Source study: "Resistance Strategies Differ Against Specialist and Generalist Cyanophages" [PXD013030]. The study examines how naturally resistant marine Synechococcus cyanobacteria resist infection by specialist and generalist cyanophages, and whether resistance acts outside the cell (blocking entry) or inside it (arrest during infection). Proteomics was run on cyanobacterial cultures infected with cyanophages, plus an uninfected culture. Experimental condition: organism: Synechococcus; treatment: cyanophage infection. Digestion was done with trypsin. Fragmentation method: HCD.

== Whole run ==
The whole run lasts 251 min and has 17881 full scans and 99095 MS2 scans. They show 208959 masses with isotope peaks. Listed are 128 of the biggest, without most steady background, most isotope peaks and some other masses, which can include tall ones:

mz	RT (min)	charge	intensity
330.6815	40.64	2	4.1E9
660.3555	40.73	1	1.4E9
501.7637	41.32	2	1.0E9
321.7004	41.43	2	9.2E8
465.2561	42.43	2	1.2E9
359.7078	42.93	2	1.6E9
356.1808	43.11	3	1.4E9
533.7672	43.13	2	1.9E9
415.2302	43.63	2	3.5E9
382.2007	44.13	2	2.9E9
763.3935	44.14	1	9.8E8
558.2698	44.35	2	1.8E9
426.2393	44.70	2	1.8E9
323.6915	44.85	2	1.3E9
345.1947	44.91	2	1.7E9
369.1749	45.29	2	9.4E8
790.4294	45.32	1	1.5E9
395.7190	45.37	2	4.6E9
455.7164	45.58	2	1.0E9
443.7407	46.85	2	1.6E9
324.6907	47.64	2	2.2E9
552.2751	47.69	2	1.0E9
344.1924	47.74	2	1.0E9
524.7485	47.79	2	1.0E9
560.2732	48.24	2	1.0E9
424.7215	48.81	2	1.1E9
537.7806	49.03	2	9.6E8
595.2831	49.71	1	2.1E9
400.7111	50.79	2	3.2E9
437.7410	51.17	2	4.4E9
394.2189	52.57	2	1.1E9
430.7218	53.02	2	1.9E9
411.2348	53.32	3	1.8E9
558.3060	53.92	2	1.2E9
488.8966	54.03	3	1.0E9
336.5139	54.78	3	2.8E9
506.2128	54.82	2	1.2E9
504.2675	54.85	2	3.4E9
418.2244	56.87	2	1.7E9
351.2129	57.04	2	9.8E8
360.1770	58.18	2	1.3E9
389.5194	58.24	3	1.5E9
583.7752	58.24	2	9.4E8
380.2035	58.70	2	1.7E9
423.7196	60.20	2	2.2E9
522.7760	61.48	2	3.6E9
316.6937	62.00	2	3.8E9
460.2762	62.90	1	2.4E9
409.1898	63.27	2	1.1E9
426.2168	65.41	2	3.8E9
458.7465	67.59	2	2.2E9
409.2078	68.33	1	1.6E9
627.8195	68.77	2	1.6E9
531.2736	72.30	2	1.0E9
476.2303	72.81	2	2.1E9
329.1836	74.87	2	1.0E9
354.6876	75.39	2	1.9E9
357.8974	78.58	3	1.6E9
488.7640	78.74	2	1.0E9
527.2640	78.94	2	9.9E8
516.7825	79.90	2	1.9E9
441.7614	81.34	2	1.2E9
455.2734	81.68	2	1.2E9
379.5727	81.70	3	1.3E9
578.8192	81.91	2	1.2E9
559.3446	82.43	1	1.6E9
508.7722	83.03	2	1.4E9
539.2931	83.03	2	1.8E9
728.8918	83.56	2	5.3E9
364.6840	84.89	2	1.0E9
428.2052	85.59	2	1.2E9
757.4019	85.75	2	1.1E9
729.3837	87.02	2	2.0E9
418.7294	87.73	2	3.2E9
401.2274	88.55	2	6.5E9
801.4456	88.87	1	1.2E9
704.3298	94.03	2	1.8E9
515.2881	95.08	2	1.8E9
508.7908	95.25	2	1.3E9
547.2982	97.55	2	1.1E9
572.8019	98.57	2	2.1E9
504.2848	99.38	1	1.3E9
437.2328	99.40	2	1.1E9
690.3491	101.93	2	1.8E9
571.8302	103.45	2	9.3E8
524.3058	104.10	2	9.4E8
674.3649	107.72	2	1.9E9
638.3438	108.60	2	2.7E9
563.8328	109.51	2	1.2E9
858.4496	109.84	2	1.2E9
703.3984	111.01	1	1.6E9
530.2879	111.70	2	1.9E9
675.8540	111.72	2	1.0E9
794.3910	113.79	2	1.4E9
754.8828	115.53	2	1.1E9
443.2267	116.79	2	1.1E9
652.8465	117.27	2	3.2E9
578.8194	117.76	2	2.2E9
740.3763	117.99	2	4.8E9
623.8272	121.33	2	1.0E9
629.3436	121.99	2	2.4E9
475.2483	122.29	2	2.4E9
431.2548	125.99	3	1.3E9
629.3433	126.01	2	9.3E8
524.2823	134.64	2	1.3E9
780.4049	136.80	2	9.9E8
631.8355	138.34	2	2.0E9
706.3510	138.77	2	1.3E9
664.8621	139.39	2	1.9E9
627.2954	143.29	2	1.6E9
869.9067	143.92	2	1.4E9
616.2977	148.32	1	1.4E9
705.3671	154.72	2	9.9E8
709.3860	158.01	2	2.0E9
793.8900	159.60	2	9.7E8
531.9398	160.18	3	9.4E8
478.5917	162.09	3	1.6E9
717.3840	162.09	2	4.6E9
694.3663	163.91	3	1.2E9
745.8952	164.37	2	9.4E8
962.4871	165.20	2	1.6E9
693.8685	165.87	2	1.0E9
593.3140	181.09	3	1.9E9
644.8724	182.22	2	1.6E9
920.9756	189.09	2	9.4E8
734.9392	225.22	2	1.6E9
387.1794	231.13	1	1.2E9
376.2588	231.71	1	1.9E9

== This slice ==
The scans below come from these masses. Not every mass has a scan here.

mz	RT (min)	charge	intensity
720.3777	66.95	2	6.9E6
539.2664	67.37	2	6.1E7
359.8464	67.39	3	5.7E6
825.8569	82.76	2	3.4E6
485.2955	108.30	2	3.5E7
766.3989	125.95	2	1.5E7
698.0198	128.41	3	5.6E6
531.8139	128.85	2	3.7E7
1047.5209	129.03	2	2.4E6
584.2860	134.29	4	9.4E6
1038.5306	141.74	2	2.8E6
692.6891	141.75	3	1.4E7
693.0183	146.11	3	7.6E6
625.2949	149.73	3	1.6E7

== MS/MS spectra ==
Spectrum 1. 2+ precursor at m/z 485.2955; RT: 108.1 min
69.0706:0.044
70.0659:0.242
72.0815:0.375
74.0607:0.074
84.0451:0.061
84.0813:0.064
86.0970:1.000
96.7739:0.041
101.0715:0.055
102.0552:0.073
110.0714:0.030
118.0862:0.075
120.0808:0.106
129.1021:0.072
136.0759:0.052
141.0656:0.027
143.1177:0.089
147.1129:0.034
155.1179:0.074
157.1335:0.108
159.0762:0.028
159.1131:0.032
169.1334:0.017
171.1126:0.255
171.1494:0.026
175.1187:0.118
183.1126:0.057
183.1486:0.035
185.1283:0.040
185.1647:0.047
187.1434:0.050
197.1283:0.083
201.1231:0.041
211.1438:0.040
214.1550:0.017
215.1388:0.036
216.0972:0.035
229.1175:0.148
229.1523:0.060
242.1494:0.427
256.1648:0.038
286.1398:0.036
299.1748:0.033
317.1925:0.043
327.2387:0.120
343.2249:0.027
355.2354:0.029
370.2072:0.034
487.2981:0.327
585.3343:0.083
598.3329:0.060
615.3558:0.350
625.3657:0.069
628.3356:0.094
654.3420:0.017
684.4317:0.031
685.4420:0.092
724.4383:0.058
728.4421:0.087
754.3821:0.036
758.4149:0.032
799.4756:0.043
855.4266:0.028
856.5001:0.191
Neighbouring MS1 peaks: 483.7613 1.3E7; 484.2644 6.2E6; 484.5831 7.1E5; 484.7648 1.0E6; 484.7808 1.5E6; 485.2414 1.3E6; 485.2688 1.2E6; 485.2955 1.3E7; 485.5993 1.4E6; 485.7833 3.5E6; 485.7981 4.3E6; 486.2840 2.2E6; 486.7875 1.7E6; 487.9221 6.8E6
Best hit: IGAIQGLAAR
Estimated confidence: confident
Peak assignments: [(84.0451, "imm Q-NH3"), (86.0970, "imm L/I"), (101.0715, "imm Q"), (143.1177, "a2"), (157.1335, "AI-CO internal"), (171.1126, "b2"), (175.1187, "y1"), (185.1283, "AI internal"), (214.1550, "a3"), (242.1494, "b3"), (256.1648, "LAA internal"), (317.1925, "y3"), (327.2387, "a4"), (355.2354, "b4"), (370.2072, "GAIQ internal"), (487.2981, "y5"), (598.3329, "y6-NH3"), (615.3558, "y6"), (724.4383, "b8"), (728.4421, "y7"), (799.4756, "y8"), (856.5001, "y9")]

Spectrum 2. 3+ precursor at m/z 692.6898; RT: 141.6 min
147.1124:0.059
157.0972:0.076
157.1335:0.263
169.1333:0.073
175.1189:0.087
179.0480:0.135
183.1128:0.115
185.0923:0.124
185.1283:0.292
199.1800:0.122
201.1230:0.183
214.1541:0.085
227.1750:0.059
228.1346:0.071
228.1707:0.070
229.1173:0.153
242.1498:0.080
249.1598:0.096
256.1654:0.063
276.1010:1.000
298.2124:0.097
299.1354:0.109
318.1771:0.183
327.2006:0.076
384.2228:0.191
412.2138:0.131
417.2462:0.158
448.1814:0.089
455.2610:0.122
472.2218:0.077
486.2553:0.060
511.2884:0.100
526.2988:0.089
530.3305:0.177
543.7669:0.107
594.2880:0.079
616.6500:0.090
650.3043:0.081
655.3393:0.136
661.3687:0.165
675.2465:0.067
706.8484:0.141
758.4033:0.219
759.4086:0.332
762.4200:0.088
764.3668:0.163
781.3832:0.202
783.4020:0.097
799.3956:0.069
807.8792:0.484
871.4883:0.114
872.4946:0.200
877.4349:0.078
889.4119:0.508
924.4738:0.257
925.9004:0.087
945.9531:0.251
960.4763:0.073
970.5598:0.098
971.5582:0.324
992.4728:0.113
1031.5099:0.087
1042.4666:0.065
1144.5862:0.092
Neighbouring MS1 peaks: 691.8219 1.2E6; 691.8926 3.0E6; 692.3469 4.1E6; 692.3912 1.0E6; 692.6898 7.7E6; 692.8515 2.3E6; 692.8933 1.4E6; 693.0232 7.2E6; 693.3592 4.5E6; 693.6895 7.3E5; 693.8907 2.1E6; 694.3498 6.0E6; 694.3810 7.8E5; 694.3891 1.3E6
Best hit: LDPSVKIETTDDTMLVNGK
Estimated confidence: confident
Peak assignments: [(147.1124, "y1"), (201.1230, "a2"), (229.1173, "b2"), (318.1771, "y3"), (417.2462, "y4"), (530.3305, "y5"), (616.6500, "y17+++"), (661.3687, "y6"), (762.4200, "y7"), (877.4349, "y8"), (924.4738, "y17++"), (992.4728, "y9")]

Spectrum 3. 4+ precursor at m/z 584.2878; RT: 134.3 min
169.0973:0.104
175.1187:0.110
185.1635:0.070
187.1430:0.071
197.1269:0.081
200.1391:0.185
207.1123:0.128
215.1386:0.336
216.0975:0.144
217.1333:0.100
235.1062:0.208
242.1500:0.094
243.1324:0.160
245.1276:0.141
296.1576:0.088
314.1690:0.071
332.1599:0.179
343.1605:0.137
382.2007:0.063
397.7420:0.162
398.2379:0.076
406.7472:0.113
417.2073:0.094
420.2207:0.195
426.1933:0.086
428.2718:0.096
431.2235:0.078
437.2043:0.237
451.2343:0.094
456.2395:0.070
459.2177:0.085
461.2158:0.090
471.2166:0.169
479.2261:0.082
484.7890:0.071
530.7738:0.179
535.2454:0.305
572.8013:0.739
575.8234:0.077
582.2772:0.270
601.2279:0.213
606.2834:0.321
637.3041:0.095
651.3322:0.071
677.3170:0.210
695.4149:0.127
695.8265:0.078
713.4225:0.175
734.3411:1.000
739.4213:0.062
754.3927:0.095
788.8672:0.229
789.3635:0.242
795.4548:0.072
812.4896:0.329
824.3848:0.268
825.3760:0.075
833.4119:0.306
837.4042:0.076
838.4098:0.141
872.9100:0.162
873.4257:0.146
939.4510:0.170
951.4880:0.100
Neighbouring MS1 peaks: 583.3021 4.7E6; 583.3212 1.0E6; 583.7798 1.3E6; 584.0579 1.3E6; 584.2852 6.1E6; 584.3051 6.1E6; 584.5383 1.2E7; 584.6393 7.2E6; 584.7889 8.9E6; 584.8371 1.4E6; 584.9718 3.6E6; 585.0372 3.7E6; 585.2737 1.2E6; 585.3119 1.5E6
Best hit: ELAYLPAGEMDPHGVPNDRPR
Estimated confidence: confident
Peak assignments: [(175.1187, "y1"), (215.1386, "a2"), (243.1324, "b2"), (296.1576, "b3-H2O"), (314.1690, "b3"), (382.2007, "y10+++"), (428.2718, "y3"), (459.2177, "b4-H2O"), (572.8013, "y10++"), (582.2772, "y16+++"), (601.2279, "PAGEMD internal"), (695.8265, "y12++"), (754.3927, "y6"), (788.8672, "y14++"), (789.3635, "y14++ isotope"), (824.3848, "y15++"), (872.9100, "y16++")]

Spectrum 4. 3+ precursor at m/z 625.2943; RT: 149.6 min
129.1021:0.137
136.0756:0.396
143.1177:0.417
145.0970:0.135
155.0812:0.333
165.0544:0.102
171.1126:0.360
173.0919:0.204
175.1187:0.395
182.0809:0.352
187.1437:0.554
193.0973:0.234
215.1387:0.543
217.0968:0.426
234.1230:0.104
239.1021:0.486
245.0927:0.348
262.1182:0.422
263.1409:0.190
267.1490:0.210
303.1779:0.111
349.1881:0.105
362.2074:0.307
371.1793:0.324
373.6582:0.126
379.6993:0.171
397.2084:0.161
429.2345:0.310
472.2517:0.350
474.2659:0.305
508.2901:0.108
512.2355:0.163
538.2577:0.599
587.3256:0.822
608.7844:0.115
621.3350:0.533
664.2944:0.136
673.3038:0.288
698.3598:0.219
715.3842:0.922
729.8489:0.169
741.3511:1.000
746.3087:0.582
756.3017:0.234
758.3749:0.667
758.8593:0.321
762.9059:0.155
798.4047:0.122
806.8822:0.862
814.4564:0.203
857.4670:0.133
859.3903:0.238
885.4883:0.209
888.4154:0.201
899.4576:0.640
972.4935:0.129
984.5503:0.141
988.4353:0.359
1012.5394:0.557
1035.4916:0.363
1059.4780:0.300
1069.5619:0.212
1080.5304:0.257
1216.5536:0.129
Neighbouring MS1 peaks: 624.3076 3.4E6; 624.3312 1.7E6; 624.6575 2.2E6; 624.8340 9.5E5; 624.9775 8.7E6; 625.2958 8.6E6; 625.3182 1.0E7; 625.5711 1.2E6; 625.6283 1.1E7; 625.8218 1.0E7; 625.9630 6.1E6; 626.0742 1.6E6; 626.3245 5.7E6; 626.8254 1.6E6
Best hit: FNPGLEDEDVHFAVER
Estimated confidence: confident
Peak assignments: [(175.1187, "y1"), (234.1230, "a2"), (245.0927, "b2-NH3"), (262.1182, "b2"), (379.6993, "y6++"), (397.2084, "PGLE internal"), (429.2345, "y7++"), (474.2659, "y4"), (512.2355, "PGLED internal"), (538.2577, "y14+++"), (608.7844, "y10++"), (621.3350, "y5"), (664.2944, "y11-H2O++"), (673.3038, "y11++"), (729.8489, "y12++"), (806.8822, "y14++"), (857.4670, "y7"), (972.4935, "y8"), (1216.5536, "y10")]

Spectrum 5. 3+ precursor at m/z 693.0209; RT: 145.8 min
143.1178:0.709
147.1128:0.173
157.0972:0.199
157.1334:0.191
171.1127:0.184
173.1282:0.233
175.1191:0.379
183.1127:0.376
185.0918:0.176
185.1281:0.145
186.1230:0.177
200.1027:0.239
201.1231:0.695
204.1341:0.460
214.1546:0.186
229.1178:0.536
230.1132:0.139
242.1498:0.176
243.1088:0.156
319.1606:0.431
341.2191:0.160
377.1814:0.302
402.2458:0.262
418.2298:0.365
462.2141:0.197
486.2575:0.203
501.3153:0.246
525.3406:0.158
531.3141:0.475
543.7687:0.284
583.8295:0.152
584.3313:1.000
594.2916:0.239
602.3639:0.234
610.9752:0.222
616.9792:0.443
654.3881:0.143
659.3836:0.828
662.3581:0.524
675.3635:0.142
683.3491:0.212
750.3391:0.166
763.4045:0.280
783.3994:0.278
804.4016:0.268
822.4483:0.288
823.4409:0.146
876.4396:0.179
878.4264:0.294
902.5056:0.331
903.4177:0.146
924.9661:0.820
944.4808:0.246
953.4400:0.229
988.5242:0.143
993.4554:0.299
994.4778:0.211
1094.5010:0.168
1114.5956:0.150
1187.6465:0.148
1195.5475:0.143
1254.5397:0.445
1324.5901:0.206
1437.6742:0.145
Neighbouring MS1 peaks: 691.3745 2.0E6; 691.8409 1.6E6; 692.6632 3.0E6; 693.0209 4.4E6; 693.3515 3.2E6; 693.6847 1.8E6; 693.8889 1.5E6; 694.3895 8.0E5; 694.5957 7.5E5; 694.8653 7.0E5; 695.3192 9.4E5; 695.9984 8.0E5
Relative to scan 2, this peptide measures about 0.99 Da heavier. The peaks in common include that scan's b2 and y1. Shifted by that mass: scan 2's y4 to 418.2298, y5 to 531.3141, y6 to 662.3581, y7 to 763.4045, y8 to 878.4264.
Best hit: LDPSVKIETTDDTMLVN(+0.98)GK
Estimated confidence: confident
Peak assignments: [(147.1128, "y1"), (186.1230, "y2-H2O"), (201.1231, "a2"), (204.1341, "y2"), (229.1178, "b2"), (319.1606, "y3"), (418.2298, "y4"), (525.3406, "PSVKI internal"), (531.3141, "y5"), (616.9792, "y17+++"), (662.3581, "y6"), (763.4045, "y7"), (876.4396, "y16++"), (878.4264, "y8"), (924.9661, "y17++"), (993.4554, "y9"), (1094.5010, "y10"), (1195.5475, "y11"), (1324.5901, "y12"), (1437.6742, "y13")]

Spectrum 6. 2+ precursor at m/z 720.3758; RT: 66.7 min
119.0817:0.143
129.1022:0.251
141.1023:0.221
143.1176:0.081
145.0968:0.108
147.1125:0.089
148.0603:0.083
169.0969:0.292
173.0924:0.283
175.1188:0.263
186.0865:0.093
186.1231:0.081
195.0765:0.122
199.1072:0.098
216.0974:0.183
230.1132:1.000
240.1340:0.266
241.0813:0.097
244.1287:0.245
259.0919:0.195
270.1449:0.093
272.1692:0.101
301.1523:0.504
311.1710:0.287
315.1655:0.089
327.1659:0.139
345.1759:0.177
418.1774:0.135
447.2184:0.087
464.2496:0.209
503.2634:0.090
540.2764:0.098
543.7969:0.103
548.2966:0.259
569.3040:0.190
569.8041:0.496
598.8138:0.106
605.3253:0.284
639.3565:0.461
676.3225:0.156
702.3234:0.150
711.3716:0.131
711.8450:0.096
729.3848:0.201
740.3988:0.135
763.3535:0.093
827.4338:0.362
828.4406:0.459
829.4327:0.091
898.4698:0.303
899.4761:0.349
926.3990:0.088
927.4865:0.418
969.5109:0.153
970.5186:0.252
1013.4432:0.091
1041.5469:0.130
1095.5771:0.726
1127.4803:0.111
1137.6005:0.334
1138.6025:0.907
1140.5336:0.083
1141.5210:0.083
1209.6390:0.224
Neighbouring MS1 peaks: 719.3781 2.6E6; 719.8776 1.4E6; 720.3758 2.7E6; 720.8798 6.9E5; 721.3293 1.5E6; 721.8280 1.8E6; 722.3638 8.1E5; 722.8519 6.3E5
Best hit: TAATPAPTPAPSTTR
Estimated confidence: confident
Peak assignments: [(145.0968, "a2"), (173.0924, "b2"), (175.1188, "y1"), (244.1287, "b3"), (270.1449, "ATP internal"), (327.1659, "b4-H2O"), (345.1759, "b4"), (447.2184, "y4-NH3"), (464.2496, "y4"), (548.2966, "y11++"), (598.8138, "y12++"), (711.3716, "b8"), (729.3848, "y7"), (927.4865, "y9"), (1095.5771, "y11")]

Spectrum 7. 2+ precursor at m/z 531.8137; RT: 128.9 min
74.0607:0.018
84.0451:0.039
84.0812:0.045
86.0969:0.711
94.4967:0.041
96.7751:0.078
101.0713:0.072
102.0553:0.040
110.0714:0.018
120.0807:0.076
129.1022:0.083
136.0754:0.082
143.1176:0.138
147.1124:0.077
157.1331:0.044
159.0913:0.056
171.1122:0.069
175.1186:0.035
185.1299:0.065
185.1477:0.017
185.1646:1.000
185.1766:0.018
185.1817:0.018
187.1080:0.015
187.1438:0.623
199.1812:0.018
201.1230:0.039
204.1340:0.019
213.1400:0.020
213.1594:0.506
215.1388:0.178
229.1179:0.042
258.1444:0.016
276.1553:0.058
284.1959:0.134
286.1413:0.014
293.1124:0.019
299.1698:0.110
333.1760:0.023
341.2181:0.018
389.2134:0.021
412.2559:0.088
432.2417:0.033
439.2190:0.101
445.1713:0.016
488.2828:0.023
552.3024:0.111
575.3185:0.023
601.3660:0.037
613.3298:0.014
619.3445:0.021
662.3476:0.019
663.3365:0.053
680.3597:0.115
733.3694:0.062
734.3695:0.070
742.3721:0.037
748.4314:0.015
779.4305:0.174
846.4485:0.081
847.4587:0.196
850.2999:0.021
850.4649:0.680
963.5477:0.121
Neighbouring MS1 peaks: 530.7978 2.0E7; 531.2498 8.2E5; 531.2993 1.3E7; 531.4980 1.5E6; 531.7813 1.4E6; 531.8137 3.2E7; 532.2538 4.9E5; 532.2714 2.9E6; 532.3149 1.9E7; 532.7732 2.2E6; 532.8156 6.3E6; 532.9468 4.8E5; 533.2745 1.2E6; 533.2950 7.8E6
Best hit: VLAVQLYEK
Estimated confidence: confident
Peak assignments: [(84.0451, "imm E-H2O"), (84.0812, "imm K-NH3"), (86.0969, "imm L/I"), (101.0713, "imm Q"), (102.0553, "imm E"), (129.1022, "y1-H2O"), (136.0754, "imm Y"), (143.1176, "AV-CO internal"), (147.1124, "y1"), (157.1331, "LA-CO internal"), (171.1122, "AV internal"), (185.1299, "LA internal"), (185.1646, "a2"), (213.1594, "b2"), (258.1444, "y2-H2O"), (276.1553, "y2"), (284.1959, "b3"), (293.1124, "YE internal"), (299.1698, "AVQ internal"), (341.2181, "VQL internal"), (412.2559, "LAVQ internal"), (439.2190, "y3"), (552.3024, "y4"), (662.3476, "y5-H2O"), (663.3365, "y5-NH3"), (680.3597, "y5"), (779.4305, "y6"), (850.4649, "y7"), (963.5477, "y8")]

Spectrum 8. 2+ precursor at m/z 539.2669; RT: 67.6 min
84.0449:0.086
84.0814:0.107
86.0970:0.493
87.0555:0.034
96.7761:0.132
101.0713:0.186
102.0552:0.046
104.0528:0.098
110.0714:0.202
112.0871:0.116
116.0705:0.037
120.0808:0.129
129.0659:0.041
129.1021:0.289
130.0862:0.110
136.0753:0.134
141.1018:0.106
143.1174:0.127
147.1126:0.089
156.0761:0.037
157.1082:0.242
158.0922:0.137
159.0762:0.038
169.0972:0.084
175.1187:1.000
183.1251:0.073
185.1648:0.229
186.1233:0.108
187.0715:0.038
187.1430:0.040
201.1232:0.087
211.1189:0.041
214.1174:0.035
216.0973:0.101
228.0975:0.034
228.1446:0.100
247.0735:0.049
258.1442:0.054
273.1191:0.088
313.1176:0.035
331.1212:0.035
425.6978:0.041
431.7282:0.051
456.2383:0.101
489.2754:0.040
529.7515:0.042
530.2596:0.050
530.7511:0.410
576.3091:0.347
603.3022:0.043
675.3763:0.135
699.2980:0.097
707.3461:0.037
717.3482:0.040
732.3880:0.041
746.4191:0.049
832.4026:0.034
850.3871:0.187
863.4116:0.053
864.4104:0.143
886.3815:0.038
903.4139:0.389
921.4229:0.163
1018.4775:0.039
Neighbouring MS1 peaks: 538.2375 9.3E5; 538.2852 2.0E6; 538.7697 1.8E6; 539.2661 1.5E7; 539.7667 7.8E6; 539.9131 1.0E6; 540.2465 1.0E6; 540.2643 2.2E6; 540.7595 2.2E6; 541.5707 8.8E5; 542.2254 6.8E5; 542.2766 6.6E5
Best hit: RAPMFNADR
Estimated confidence: confident
Peak assignments: [(87.0555, "imm N"), (104.0528, "imm M"), (112.0871, "imm R-NH3"), (120.0808, "imm F"), (157.1082, "y1-H2O"), (158.0922, "y1-NH3"), (175.1187, "y1"), (211.1189, "b2-NH3"), (228.1446, "b2"), (273.1191, "y2-NH3"), (425.6978, "y7++"), (456.2383, "b4"), (530.2596, "precursor-H2O++"), (530.7511, "precursor-NH3++"), (603.3022, "b5"), (717.3482, "b6"), (850.3871, "y7"), (886.3815, "b8-NH3"), (903.4139, "b8"), (921.4229, "y8")]

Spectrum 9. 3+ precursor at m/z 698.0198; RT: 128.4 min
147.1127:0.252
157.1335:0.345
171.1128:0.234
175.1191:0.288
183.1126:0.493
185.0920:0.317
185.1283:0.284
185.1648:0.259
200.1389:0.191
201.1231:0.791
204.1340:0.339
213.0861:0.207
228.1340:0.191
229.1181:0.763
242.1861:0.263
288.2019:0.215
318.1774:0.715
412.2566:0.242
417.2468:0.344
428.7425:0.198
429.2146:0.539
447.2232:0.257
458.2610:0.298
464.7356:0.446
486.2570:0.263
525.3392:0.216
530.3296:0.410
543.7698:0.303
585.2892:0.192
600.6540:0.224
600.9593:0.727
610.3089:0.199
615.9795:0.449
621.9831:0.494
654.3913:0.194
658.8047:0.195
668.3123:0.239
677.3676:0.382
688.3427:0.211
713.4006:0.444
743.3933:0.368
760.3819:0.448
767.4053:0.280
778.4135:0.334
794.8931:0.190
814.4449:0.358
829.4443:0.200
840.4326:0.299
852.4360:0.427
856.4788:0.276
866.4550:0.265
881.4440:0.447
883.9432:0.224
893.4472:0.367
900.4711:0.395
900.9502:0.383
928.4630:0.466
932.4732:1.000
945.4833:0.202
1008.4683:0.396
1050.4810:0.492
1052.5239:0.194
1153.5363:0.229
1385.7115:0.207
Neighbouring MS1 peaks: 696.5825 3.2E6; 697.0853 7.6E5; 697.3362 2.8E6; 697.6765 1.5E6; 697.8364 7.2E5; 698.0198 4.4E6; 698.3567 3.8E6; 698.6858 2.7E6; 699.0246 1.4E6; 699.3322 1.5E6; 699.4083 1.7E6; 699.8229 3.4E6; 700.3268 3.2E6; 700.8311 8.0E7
Compared with scan 2, the neutral mass is about 15.99 Da heavier. The peaks in common include scan 2's b2, y1, y3, y4 and y5. Shifted by that mass, divided by the ion's charge: that scan's y6 to 677.3676, y7 to 778.4135, y9 to 1008.4683, y17++ to 932.4732, y17+++ to 621.9831.
Best hit: LDPSVKIETTDDTM(+15.99)LVNGK
Estimated confidence: confident
Peak assignments: [(147.1127, "y1"), (201.1231, "a2"), (204.1340, "y2"), (229.1181, "b2"), (318.1774, "y3"), (412.2566, "PSVK internal"), (417.2468, "y4"), (447.2232, "y8++"), (525.3392, "PSVKI internal"), (530.3296, "y5"), (621.9831, "y17+++"), (677.3676, "y6"), (778.4135, "y7"), (829.4443, "y8-CH4SO"), (840.4326, "y15++"), (883.9432, "y16++"), (893.4472, "y8"), (900.4711, "y17-CH4SO++"), (932.4732, "y17++"), (1008.4683, "y9")]

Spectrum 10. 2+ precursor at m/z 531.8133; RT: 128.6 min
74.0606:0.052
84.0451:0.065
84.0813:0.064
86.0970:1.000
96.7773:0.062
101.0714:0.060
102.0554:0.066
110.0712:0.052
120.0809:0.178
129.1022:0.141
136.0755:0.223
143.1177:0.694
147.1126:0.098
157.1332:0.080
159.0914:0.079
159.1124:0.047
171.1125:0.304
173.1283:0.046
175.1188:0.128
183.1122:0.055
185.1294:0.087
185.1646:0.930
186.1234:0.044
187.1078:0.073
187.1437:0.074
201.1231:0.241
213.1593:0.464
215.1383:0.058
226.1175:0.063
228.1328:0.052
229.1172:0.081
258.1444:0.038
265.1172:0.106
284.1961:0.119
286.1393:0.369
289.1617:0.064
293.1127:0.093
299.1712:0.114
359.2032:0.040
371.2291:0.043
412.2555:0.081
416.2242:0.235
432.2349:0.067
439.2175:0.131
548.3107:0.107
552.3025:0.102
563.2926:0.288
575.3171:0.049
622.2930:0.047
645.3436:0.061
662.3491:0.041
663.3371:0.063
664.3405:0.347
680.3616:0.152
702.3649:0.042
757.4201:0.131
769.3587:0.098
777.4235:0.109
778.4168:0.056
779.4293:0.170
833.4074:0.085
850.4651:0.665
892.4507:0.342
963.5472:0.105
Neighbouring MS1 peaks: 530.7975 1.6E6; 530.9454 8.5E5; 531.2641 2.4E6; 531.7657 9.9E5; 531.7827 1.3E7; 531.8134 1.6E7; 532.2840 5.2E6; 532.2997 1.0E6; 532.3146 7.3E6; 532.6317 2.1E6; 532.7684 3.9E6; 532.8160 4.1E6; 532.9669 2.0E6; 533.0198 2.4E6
Same precursor as scan 7 and at about the same time. Shared peaks include that scan's b3, y1, y3, y4, y5, y6, y7 and y8.
Best hit: VLAVQLYEK
Estimated confidence: confident
Peak assignments: [(84.0451, "imm E-H2O"), (84.0813, "imm K-NH3"), (86.0970, "imm L/I"), (101.0714, "imm Q"), (102.0554, "imm E"), (129.1022, "y1-H2O"), (136.0755, "imm Y"), (143.1177, "AV-CO internal"), (147.1126, "y1"), (157.1332, "LA-CO internal"), (171.1125, "AV internal"), (185.1294, "LA internal"), (185.1646, "a2"), (213.1593, "b2"), (228.1328, "VQ internal"), (258.1444, "y2-H2O"), (265.1172, "YE-CO internal"), (284.1961, "b3"), (293.1127, "YE internal"), (299.1712, "AVQ internal"), (412.2555, "LAVQ internal"), (439.2175, "y3"), (552.3025, "y4"), (662.3491, "y5-H2O"), (663.3371, "y5-NH3"), (680.3616, "y5"), (779.4293, "y6"), (850.4651, "y7"), (963.5472, "y8")]

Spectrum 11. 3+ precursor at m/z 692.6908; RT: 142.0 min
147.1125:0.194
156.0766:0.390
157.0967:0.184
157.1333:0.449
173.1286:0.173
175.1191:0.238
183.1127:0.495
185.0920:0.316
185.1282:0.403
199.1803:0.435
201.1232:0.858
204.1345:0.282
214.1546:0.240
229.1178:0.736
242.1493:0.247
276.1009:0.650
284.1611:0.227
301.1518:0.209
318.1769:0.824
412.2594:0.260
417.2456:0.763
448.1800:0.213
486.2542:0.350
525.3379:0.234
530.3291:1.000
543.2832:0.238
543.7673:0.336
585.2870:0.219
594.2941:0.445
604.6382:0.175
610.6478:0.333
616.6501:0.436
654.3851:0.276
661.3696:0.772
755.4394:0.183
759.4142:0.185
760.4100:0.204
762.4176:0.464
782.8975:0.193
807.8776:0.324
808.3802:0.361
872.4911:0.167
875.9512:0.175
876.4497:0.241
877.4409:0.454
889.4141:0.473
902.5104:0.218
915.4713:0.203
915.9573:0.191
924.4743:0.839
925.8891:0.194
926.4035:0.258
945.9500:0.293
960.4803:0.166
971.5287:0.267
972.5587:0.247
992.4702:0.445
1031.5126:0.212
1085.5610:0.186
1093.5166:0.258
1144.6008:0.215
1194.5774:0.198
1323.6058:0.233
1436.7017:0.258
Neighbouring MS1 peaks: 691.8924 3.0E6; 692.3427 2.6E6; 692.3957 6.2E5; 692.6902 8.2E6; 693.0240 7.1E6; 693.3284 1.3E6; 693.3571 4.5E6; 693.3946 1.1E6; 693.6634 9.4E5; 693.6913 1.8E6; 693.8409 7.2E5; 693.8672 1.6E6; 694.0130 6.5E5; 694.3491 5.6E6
The same precursor as scan 2 and at about the same time. The peaks in common include that scan's y4, y5, y6, y7, y8, y9, y17++ and y17+++.
Best hit: LDPSVKIETTDDTMLVNGK
Estimated confidence: confident
Peak assignments: [(147.1125, "y1"), (157.0967, "PS-CO internal"), (185.0920, "PS internal"), (201.1232, "a2"), (204.1345, "y2"), (229.1178, "b2"), (284.1611, "PSV internal"), (301.1518, "y3-NH3"), (318.1769, "y3"), (417.2456, "y4"), (525.3379, "PSVKI internal"), (530.3291, "y5"), (616.6501, "y17+++"), (654.3851, "PSVKIE internal"), (661.3696, "y6"), (762.4176, "y7"), (782.8975, "y14++"), (875.9512, "y16++"), (876.4497, "y16++ isotope"), (877.4409, "y8"), (915.4713, "y17-H2O++"), (915.9573, "y17-NH3++"), (924.4743, "y17++"), (992.4702, "y9"), (1093.5166, "y10"), (1323.6058, "y12"), (1436.7017, "y13")]

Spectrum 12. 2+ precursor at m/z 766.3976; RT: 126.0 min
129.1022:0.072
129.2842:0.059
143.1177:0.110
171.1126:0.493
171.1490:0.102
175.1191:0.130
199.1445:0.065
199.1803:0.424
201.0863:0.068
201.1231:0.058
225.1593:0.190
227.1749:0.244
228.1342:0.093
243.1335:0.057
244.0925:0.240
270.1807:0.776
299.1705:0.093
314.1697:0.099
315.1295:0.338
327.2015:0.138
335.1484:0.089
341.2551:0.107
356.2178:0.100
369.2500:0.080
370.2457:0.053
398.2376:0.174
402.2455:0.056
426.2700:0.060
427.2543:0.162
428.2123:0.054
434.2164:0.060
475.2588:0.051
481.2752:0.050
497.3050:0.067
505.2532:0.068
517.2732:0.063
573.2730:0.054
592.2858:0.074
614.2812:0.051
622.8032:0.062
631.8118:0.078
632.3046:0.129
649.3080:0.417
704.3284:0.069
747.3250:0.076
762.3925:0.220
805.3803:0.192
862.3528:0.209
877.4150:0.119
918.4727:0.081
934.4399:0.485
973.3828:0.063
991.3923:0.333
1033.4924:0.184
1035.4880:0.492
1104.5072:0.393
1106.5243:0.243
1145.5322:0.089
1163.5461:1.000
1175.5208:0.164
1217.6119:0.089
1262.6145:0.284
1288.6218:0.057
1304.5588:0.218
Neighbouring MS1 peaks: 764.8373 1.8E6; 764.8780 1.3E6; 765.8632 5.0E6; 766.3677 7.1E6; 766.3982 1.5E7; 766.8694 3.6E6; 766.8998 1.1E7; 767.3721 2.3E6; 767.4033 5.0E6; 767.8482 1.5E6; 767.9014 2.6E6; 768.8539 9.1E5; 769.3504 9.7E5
Best hit: VAVVGATGDIGSAVC(+57.02)R
Estimated confidence: confident
Peak assignments: [(143.1177, "a2"), (171.1126, "b2"), (171.1490, "VV-CO internal"), (175.1191, "y1"), (199.1445, "VV internal"), (228.1342, "VGA internal"), (270.1807, "b3"), (327.2015, "AVVG internal"), (335.1484, "y2"), (341.2551, "a4"), (369.2500, "b4"), (426.2700, "b5"), (434.2164, "y3"), (497.3050, "b6"), (505.2532, "y4"), (573.2730, "y12-H2O++"), (592.2858, "y5"), (622.8032, "y13-H2O++"), (631.8118, "y13++"), (649.3080, "y6"), (762.3925, "y7"), (877.4150, "y8"), (934.4399, "y9"), (1035.4880, "y10"), (1106.5243, "y11"), (1145.5322, "y12-H2O"), (1163.5461, "y12"), (1262.6145, "y13")]

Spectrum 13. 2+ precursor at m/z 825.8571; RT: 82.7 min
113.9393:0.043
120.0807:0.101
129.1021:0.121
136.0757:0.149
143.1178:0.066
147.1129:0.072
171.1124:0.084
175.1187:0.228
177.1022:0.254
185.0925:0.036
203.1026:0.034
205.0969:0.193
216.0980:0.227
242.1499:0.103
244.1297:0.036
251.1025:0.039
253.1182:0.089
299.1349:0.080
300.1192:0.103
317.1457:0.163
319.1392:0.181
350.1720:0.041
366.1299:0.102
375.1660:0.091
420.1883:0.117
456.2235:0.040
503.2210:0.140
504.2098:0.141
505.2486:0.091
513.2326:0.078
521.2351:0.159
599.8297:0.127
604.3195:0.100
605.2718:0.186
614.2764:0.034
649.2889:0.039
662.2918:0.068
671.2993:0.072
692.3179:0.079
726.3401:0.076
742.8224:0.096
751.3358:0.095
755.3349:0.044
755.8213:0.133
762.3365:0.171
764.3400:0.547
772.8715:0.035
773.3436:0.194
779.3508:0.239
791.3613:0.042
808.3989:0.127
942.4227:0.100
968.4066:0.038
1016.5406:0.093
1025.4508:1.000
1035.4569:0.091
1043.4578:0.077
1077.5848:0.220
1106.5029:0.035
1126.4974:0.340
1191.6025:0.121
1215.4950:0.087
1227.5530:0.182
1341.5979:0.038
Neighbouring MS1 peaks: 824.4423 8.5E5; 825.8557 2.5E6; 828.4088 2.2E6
Best hit: not identified

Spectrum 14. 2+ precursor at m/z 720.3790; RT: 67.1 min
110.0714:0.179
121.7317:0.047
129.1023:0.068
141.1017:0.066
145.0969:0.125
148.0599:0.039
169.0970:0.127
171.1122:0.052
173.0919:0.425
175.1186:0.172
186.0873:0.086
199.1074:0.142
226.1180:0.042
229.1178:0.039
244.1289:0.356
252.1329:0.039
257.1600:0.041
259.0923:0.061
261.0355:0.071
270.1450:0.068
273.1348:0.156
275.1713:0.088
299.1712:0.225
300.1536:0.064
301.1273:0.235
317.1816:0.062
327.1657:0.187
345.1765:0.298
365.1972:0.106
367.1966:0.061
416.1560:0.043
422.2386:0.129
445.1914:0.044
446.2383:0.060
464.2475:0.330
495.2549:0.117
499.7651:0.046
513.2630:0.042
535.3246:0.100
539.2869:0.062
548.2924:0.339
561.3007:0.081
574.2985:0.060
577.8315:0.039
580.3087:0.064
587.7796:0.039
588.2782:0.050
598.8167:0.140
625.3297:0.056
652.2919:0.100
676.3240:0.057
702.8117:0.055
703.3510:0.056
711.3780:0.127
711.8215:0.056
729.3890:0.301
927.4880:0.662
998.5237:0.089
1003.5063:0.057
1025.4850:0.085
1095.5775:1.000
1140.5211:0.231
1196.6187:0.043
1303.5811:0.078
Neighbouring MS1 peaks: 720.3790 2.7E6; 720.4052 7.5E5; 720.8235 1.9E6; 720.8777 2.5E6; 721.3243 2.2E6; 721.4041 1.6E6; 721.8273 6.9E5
The same precursor as scan 6 and at about the same time. The peaks in common include that scan's b4, y1, y4, y7, y9, y11, y11++ and y12++.
Best hit: TAATPAPTPAPSTTR
Estimated confidence: confident
Peak assignments: [(141.1017, "PA-CO internal"), (145.0969, "a2"), (169.0970, "PA internal"), (171.1122, "TP-CO internal"), (173.0919, "b2"), (175.1186, "y1"), (199.1074, "TP internal"), (226.1180, "b3-H2O"), (244.1289, "b3"), (252.1329, "ATP-H2O internal"), (270.1450, "ATP internal"), (317.1816, "a4"), (327.1657, "b4-H2O"), (345.1765, "b4"), (365.1972, "y7++"), (367.1966, "TPAP internal"), (446.2383, "y4-H2O"), (464.2475, "y4"), (495.2549, "b6-H2O"), (499.7651, "y10++"), (513.2630, "b6"), (539.2869, "y11-H2O++"), (548.2924, "y11++"), (561.3007, "y5"), (598.8167, "y12++"), (625.3297, "y13-H2O++"), (729.3890, "y7"), (927.4880, "y9"), (998.5237, "y10"), (1095.5775, "y11"), (1196.6187, "y12")]

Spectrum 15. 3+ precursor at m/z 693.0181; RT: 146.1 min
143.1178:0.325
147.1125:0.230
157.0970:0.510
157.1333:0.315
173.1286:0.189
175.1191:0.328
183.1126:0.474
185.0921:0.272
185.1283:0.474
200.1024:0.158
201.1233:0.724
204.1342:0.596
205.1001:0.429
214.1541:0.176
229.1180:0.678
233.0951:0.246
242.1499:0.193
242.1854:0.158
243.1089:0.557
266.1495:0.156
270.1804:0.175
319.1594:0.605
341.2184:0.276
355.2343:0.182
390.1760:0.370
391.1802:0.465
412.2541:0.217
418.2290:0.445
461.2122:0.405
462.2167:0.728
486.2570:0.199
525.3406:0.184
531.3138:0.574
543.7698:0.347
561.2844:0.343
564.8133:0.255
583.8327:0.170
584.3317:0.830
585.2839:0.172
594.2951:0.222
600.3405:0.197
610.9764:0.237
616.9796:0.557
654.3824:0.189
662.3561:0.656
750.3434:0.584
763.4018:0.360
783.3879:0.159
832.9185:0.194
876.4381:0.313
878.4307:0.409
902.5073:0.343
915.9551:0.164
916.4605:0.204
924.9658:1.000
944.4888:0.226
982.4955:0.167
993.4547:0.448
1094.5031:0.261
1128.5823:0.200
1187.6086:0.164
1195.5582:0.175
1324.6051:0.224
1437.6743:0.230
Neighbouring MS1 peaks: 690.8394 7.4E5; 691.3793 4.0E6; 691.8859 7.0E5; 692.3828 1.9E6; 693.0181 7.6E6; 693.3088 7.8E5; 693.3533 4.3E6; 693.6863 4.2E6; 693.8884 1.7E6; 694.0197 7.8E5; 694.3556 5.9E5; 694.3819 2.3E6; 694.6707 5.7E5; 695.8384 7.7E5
The same precursor as scan 5 and at about the same time. Recurring here: scan 5's y9, y10, y11, y12, y13, y16++, y17++ and y17+++.
Best hit: LDPSVKIETTDDTMLVN(+0.98)GK
Estimated confidence: confident
Peak assignments: [(147.1125, "y1"), (157.0970, "PS-CO internal"), (185.0921, "PS internal"), (201.1233, "a2"), (204.1342, "y2"), (205.1001, "TM-CO internal"), (229.1180, "b2"), (233.0951, "TM internal"), (242.1854, "KI internal"), (319.1594, "y3"), (412.2541, "PSVK internal"), (418.2290, "y4"), (525.3406, "PSVKI internal"), (531.3138, "y5"), (616.9796, "y17+++"), (654.3824, "PSVKIE internal"), (662.3561, "y6"), (763.4018, "y7"), (783.3879, "y14++"), (832.9185, "y15++"), (876.4381, "y16++"), (878.4307, "y8"), (915.9551, "y17-H2O++"), (916.4605, "y17-NH3++"), (924.9658, "y17++"), (993.4547, "y9"), (1094.5031, "y10"), (1195.5582, "y11"), (1324.6051, "y12"), (1437.6743, "y13")]

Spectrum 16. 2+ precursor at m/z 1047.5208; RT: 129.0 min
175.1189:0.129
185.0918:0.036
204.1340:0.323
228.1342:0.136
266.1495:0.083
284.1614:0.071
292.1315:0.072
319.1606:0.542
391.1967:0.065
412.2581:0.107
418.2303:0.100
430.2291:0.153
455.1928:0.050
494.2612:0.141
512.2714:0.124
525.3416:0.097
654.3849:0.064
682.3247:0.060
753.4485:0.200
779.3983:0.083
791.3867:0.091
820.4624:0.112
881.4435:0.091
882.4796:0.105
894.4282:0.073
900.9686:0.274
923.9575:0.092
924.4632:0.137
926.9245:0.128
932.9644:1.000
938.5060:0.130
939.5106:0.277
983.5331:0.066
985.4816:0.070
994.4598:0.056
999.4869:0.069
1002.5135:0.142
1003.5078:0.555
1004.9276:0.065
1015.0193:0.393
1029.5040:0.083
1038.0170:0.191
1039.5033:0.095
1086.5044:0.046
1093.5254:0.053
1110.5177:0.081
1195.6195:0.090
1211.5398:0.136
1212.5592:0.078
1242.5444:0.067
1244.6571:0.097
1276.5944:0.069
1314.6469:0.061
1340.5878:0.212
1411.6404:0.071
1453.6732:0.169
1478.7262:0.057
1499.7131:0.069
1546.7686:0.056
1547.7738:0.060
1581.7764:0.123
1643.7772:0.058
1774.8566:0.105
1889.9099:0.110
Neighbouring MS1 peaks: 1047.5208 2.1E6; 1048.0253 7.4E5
Best hit: LDPSVKIETTDDTM(+15.99)LVN(+0.98)GK with an M+1 precursor
Estimated confidence: possible
Peak assignments: [(185.0918, "PS internal"), (204.1340, "y2"), (266.1495, "PSV-H2O internal"), (284.1614, "PSV internal"), (319.1606, "y3"), (412.2581, "PSVK internal"), (418.2303, "y4"), (494.2612, "b5-H2O"), (512.2714, "b5"), (525.3416, "PSVKI internal"), (654.3849, "PSVKIE internal"), (753.4485, "b7"), (779.3983, "y7"), (791.3867, "y14++"), (882.4796, "b8"), (894.4282, "y8"), (900.9686, "y17-CH4SO++"), (923.9575, "y17-H2O++"), (924.4632, "y17-NH3++"), (932.9644, "y17++"), (983.5331, "b9"), (1015.0193, "precursor-CH4SO++"), (1038.0170, "precursor-H2O++"), (1211.5398, "y11"), (1276.5944, "y12-CH4SO"), (1314.6469, "b12"), (1340.5878, "y12"), (1453.6732, "y13"), (1581.7764, "y14"), (1774.8566, "b16"), (1889.9099, "b17")]

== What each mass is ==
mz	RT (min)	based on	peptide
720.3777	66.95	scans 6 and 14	TAATPAPTPAPSTTR
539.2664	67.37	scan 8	RAPMFNADR
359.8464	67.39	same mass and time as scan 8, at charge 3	RAPMFNADR
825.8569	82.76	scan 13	unknown
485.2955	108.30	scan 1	IGAIQGLAAR
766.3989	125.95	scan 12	VAVVGATGDIGSAVC(+57.02)R
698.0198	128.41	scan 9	LDPSVKIETTDDTM(+15.99)LVNGK
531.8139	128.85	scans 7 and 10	VLAVQLYEK
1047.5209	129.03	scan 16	LDPSVKIETTDDTM(+15.99)LVN(+0.98)GK with an M+1 precursor (uncertain)
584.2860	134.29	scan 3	ELAYLPAGEMDPHGVPNDRPR
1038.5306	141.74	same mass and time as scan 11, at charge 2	LDPSVKIETTDDTMLVNGK
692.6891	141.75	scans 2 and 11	LDPSVKIETTDDTMLVNGK
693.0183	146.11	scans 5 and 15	LDPSVKIETTDDTMLVN(+0.98)GK
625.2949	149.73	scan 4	FNPGLEDEDVHFAVER